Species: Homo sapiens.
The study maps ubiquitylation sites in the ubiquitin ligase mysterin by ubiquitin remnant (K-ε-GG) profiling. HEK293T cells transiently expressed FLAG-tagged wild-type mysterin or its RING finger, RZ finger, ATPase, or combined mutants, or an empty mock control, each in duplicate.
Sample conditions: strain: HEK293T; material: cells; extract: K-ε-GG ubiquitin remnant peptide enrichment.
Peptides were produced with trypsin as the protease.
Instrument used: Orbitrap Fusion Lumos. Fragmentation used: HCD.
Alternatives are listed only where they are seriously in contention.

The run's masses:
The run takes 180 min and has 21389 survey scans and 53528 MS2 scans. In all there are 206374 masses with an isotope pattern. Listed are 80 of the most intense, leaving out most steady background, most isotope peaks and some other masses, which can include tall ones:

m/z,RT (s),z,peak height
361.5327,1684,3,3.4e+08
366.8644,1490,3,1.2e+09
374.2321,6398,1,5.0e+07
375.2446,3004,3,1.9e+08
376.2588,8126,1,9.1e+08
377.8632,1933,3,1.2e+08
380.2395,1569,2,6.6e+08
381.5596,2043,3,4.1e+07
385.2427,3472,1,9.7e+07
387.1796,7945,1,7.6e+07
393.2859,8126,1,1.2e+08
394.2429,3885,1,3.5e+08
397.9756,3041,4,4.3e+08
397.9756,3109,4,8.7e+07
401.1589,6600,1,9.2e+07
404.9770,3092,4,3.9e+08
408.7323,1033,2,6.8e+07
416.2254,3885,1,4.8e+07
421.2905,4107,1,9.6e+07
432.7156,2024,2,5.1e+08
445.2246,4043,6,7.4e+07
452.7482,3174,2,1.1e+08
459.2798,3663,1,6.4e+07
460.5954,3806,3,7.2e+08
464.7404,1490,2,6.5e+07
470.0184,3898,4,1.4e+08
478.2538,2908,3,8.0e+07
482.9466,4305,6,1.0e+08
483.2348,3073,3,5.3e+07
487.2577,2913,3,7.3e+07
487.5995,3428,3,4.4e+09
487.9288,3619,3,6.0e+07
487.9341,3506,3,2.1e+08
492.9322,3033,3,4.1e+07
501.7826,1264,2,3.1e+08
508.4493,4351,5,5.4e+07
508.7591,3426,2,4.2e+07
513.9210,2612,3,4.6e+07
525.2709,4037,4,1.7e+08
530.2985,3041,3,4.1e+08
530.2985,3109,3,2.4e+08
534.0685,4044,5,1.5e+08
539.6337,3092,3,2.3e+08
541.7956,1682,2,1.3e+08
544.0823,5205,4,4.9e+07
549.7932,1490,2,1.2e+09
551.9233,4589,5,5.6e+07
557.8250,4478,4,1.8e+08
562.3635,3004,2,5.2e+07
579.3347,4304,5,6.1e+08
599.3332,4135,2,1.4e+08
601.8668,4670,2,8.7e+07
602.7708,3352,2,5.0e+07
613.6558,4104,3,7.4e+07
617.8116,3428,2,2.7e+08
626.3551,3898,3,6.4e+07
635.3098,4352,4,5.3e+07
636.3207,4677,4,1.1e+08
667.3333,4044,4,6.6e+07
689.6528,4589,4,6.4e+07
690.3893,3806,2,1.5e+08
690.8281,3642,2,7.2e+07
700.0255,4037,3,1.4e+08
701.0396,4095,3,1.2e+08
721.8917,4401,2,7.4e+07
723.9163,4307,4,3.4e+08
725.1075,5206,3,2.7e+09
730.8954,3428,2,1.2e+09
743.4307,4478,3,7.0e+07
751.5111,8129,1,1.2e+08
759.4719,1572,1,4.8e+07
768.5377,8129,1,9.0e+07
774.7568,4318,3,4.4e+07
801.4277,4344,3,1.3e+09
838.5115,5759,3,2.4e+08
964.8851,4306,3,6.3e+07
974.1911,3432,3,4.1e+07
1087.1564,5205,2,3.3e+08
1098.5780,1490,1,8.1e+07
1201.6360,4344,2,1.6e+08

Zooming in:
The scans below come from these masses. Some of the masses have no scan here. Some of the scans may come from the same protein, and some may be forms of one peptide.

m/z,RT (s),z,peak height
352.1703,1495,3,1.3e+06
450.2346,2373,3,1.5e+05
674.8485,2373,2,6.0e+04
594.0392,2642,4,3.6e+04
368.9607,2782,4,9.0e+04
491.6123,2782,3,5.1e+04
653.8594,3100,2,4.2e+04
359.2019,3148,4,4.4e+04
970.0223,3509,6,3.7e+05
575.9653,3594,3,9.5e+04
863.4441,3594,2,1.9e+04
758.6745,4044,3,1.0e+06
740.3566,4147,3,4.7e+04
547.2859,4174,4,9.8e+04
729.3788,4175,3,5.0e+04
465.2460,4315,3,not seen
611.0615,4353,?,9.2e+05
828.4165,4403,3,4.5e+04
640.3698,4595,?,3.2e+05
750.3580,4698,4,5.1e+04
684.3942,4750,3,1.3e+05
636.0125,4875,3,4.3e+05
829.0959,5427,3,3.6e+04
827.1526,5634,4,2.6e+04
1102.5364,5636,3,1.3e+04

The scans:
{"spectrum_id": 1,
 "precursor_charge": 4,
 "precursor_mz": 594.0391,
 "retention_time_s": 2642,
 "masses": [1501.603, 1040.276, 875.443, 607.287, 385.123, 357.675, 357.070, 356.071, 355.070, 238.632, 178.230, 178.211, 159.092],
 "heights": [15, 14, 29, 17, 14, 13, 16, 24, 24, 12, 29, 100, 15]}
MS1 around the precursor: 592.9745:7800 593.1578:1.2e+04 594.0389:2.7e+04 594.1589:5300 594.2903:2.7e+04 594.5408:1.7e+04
Explained peaks: y6 = 875.443, b13 2+ = 607.287, imm(W) = 159.092
Possible sequences:
1. HKEPGSGSGGGVYWVDSQQK(gg)R: 0.60

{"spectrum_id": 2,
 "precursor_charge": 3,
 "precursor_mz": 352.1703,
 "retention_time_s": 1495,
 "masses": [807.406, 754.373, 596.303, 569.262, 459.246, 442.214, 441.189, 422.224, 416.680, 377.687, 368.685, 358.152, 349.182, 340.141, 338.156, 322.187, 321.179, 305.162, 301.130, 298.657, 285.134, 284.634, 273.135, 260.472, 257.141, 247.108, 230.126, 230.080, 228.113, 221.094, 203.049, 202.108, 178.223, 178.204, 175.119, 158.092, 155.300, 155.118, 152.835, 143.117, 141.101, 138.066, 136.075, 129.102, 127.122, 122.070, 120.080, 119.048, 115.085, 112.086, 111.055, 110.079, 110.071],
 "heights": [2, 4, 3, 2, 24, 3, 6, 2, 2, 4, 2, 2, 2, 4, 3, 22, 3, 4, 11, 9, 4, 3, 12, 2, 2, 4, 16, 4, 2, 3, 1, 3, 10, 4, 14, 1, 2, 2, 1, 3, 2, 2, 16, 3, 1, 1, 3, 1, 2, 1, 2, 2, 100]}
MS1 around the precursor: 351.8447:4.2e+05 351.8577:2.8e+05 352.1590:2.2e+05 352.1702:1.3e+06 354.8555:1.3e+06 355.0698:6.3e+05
Explained peaks: y1 +R = 175.119, y2 +F = 322.187, y3 +H = 459.246, y3 2+ = 230.126, y4 +H = 596.303, y4 2+ = 298.657, y5 2+ +T = 349.182, y6 +G = 754.373, y6 2+ = 377.687, b2 +HY = 301.130, b3 +G = 358.152, y1-NH3 = 158.092, y2-NH3 = 305.162, y6-H2O 2+ = 368.685, b3-H2O = 340.141, b4-H2O = 441.189, a2 = 273.135, int YG = 221.094, int HF-CO = 257.141, int HF = 285.134, imm(H) = 110.071, imm(R-NH3) = 112.086, imm(F) = 120.080, imm(Y) = 136.075
Possible sequences:
1. HYGTHHFR: 0.99

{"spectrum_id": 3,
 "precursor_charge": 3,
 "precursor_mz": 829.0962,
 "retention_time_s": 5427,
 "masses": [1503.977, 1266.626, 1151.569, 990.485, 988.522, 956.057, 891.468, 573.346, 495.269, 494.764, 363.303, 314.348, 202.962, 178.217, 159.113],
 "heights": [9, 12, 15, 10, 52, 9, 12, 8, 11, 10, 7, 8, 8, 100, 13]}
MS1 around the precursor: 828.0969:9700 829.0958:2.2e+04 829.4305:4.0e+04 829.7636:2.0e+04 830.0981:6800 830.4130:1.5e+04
Explained peaks: y8 = 891.468, y9 +P = 988.522, y9 2+ = 494.764, b8-H2O = 990.485, a2 = 159.113, y9 2+ M+1 = 495.269
Possible sequences:
1. SVTYDLSK(gg)LVNYPGFNISTPR: 0.60

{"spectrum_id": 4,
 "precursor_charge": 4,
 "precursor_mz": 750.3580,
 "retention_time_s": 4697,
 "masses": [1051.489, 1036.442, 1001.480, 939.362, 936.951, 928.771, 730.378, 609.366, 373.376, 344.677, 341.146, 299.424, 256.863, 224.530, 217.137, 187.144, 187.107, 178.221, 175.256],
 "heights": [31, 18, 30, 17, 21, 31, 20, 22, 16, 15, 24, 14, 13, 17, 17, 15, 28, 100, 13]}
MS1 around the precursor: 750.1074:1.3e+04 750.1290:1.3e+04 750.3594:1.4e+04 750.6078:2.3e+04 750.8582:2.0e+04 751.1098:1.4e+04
Explained peaks: none
Possible sequences: no peptide assigned

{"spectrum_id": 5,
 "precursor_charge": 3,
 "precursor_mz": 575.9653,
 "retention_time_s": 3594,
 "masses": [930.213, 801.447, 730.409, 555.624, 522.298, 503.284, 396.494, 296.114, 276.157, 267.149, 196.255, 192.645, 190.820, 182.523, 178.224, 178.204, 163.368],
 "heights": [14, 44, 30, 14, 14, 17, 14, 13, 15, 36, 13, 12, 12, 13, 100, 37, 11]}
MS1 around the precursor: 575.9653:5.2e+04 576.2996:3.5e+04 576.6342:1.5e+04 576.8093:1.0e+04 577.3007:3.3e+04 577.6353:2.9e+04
Explained peaks: y2 +EK = 276.157, y4 +NI = 503.284, y6 +NI = 730.409, y7 +A = 801.447, y8 2+ +K(gg) = 522.298, a2 = 267.149
Possible sequences:
1. FFETSAK(gg)ANINIEK: 0.90

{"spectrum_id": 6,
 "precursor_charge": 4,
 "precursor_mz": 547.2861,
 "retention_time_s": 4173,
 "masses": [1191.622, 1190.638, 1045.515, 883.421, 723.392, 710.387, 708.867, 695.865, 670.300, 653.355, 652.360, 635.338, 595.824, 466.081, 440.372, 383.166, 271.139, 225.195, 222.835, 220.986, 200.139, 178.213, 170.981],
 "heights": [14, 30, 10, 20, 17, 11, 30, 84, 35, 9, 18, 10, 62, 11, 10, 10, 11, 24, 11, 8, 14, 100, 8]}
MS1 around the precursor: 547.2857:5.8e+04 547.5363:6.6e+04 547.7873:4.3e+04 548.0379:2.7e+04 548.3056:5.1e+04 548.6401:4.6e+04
Explained peaks: y6 = 652.360, y7 +A = 723.392, y10 +PQK(gg) = 1190.638, y10 2+ = 595.824, b4 = 383.166, b7 +MVG = 670.300, b9 +VN = 883.421, int GVN = 271.139
Possible sequences:
1. AHSSMVGVNLPQK(gg)AGGFLMK: 0.90

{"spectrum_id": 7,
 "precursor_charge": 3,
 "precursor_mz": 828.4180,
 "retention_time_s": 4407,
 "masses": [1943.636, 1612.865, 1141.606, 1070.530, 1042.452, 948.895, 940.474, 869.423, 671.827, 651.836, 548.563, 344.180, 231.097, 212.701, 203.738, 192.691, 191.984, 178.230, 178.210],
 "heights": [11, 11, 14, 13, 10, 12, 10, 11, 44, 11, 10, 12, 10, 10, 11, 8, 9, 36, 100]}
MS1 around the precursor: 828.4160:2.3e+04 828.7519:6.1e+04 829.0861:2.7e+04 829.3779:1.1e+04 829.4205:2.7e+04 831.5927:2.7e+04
Explained peaks: y14 2+ = 869.423, y18 2+ = 1070.530, b2 +TE = 231.097, b3 +L = 344.180
Possible sequences:
1. TELFIAAEGIHTGQFVYC(cam)GK(gg)K: 0.50
2. TELFIAAEGIHTGQFVYC(cam)GKK(gg): 0.05

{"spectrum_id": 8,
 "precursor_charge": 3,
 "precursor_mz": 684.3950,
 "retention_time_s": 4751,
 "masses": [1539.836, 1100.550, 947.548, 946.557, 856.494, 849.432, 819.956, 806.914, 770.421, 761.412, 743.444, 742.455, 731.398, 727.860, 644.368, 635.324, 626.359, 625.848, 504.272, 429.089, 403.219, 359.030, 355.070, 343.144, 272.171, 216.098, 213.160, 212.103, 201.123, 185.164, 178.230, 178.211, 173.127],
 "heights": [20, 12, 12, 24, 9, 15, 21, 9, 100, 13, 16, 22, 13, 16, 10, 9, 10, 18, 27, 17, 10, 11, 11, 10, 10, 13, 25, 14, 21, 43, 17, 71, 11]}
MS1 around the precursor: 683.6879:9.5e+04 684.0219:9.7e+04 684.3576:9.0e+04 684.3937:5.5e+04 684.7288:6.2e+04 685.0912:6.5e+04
Explained peaks: y2 +PR = 272.171, y3 +M = 403.219, y12 = 1539.836, y12 2+ = 770.421, y13 2+ +V = 819.956, b2 +IV = 213.160, y12-H2O 2+ = 761.412, a2 = 185.164
Possible sequences:
1. IVTVVPQDTK(gg)LVLQMPR: 0.90

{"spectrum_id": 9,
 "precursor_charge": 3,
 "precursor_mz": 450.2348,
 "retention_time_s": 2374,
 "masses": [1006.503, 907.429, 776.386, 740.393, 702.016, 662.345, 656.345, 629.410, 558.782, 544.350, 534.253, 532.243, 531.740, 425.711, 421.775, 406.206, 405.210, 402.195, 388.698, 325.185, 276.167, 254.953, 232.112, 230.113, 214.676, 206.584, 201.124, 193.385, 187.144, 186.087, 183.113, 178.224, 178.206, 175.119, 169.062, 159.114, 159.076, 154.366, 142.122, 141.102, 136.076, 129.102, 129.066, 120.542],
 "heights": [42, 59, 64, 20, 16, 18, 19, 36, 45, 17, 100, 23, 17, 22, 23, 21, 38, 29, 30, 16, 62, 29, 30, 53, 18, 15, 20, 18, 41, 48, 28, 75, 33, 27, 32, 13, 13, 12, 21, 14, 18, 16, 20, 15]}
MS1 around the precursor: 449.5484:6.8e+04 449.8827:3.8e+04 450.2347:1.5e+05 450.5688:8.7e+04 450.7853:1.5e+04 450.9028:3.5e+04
Explained peaks: y1 +R = 175.119, y2 +T = 276.167, y3 +E = 405.210, y4 +E = 534.253, y5 +K(gg) = 776.386, y5 2+ = 388.698, y6 +M = 907.429, y7 +V = 1006.503, y8-H2O 2+ = 558.782, b3-H2O = 325.185, a2 = 187.144
Possible sequences:
1. LTQVMK(gg)EETR: 0.99

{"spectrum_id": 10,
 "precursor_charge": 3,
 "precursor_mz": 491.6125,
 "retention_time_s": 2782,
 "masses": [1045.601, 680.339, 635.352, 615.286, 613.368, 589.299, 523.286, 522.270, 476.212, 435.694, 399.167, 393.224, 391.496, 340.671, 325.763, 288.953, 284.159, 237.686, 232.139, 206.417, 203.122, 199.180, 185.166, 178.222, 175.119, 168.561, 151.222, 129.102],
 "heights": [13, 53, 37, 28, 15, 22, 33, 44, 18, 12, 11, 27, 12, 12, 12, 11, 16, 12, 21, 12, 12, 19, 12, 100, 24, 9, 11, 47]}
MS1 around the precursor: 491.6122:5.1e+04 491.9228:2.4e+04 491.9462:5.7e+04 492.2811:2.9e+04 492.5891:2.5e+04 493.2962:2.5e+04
Explained peaks: y1 +R = 175.119, y3 +AF = 393.224, y4 +E = 522.270, y5 +I = 635.352
Possible sequences:
1. VKAEPAK(gg)IEAFR: 0.90

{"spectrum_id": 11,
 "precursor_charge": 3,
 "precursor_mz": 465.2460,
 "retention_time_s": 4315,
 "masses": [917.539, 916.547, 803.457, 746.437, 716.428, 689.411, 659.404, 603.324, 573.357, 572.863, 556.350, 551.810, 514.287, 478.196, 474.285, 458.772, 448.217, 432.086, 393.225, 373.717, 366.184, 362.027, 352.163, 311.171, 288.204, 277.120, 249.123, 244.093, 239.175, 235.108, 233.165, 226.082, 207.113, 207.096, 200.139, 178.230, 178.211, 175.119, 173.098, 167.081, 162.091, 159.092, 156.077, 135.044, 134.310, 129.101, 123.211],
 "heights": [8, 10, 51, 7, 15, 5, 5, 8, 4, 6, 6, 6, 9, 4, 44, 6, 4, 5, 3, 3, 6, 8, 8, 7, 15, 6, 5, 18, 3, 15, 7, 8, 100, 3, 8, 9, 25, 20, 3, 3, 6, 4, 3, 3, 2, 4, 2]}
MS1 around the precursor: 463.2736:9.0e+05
Explained peaks: y1 +R = 175.119, y2 +L = 288.204, y3 +W = 474.285, y4 +K(gg) = 716.428, y5 +S = 803.457, y6 +I = 916.547, y6 2+ = 458.772, b2 +SF = 235.108, b4 +EN = 478.196, y5-H2O 2+ = 393.225, a2 = 207.113, int EN-H2O = 226.082, int EN = 244.093, int FE-CO = 249.123, int FE = 277.120, imm(W) = 159.092
Possible sequences:
1. SFENISK(gg)WLR: 0.99

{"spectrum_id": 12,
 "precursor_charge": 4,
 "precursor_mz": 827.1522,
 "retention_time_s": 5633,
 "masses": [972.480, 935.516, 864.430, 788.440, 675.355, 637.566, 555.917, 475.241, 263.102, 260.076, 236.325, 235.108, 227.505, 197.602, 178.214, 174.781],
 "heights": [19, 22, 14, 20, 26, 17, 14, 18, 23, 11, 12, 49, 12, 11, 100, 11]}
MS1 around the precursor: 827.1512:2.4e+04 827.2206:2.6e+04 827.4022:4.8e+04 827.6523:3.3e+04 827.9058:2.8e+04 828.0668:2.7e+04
Explained peaks: y4 = 475.241, y6 +TV = 675.355, y7 +I = 788.440, y8 +F = 935.516, y21 3+ = 864.430, b2 +DF = 263.102, b8 = 972.480, a2 = 235.108
Possible sequences:
1. DFEPILEQQIHQDDFGESK(gg)FITVGWGR: 0.90

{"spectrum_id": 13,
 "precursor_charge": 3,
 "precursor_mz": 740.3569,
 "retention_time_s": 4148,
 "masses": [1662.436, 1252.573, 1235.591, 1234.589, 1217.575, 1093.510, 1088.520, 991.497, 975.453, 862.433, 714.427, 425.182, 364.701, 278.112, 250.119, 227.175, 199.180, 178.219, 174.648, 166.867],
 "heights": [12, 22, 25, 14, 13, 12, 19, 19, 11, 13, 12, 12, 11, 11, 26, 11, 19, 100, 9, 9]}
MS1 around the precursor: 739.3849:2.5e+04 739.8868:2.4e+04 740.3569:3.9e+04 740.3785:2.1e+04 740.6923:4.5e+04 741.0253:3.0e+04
Explained peaks: y8 = 991.497, y10 +C(cam)T = 1252.573, y15 2+ = 862.433, b2 +NY = 278.112, b3 +F = 425.182, a2 = 250.119
Possible sequences:
1. NYFAITSGIC(cam)TGPK(gg)ADAYR: 0.90

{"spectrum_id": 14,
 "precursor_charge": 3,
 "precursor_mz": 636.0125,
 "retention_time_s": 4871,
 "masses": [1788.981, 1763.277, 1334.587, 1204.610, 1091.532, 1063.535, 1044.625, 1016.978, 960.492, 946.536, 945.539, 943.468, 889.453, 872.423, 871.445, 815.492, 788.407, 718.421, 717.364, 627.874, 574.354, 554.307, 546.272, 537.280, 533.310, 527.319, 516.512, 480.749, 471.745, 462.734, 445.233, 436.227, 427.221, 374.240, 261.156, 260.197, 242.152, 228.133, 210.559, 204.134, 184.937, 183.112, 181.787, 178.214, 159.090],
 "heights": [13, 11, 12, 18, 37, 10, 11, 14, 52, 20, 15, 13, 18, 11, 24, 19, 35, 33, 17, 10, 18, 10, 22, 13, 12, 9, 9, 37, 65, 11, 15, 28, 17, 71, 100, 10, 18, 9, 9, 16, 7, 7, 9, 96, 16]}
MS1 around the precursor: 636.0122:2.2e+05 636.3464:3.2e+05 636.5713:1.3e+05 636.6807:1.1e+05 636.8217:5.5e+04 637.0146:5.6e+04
Explained peaks: none
Possible sequences: no peptide assigned

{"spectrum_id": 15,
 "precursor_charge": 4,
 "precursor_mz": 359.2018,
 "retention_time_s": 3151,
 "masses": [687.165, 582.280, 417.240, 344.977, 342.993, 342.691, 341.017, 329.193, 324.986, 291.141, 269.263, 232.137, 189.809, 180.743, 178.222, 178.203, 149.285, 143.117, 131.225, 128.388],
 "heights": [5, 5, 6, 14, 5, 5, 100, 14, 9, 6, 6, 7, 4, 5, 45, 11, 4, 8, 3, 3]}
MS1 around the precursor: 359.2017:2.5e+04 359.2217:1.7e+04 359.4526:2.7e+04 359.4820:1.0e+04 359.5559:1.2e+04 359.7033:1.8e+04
Explained peaks: y2 +GR = 232.137, y3 +P = 329.193, y5 2+ +HD = 291.141, a2 = 143.117
Possible sequences:
1. GIVK(gg)DIIHDPGR: 0.90

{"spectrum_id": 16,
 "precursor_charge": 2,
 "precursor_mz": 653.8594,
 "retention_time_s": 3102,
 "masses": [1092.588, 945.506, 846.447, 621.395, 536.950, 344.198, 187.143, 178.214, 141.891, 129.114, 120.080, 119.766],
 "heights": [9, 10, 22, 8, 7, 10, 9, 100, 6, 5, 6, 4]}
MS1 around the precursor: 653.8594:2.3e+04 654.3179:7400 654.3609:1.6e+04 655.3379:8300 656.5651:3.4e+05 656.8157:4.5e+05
Explained peaks: y6 = 846.447, y7 +V = 945.506, y8 +F = 1092.588, b3-H2O = 344.198, a2 = 187.143, imm(F) = 120.080, imm(R) = 129.114
Possible sequences:
1. ITFVSK(gg)DINR: 0.90

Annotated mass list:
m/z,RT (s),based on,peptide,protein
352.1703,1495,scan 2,HYGTHHFR,TBL3
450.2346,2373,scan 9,LTQVMK(gg)EETR,RINT1
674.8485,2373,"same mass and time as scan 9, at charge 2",LTQVMK(gg)EETR,RINT1
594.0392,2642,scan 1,HKEPGSGSGGGVYWVDSQQK(gg)R (uncertain),"EXOSC3, if the peptide is right"
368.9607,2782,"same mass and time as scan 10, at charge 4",VKAEPAK(gg)IEAFR,PGK1
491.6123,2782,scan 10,VKAEPAK(gg)IEAFR,PGK1
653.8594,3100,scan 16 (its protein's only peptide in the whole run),ITFVSK(gg)DINR,BTN2A2 (rests on one peptide)
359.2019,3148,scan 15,GIVK(gg)DIIHDPGR,RPL8
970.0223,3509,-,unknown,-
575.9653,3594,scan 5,FFETSAK(gg)ANINIEK,RAB10
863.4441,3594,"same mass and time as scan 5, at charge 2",FFETSAK(gg)ANINIEK,RAB10
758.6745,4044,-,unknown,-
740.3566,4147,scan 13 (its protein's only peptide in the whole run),NYFAITSGIC(cam)TGPK(gg)ADAYR,FIGNL1 (rests on one peptide)
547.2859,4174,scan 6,AHSSMVGVNLPQK(gg)AGGFLMK,PGK1
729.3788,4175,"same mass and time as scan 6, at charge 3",AHSSMVGVNLPQK(gg)AGGFLMK,PGK1
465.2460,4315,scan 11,SFENISK(gg)WLR,RAB10
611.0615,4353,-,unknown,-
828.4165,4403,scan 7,TELFIAAEGIHTGQFVYC(cam)GK(gg)K (uncertain),"RPL8, if the peptide is right"
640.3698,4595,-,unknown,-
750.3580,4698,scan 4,unknown,-
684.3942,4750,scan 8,IVTVVPQDTK(gg)LVLQMPR,ELP1
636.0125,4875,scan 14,unknown,-
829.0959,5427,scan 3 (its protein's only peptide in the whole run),SVTYDLSK(gg)LVNYPGFNISTPR (uncertain),"ZCCHC8, if the peptide is right (rests on one peptide)"
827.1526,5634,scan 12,DFEPILEQQIHQDDFGESK(gg)FITVGWGR,ELP1
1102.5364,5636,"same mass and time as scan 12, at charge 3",DFEPILEQQIHQDDFGESK(gg)FITVGWGR,ELP1

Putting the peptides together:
- Scans 5 and 11: 2 peptides of Ras-related protein Rab-10 (RAB10, P61026). These scans cover residues 96-105 and 148-161 of its 200 residues.
- Scans 6 and 10: 2 peptides of Phosphoglycerate kinase 1 (PGK1, P00558). These scans cover residues 140-151 and 172-191 of its 417 residues.
- Scans 8 and 12: 2 peptides of Elongator complex protein 1 (ELP1, O95163). These scans cover residues 139-165 and 697-713 of its 1332 residues.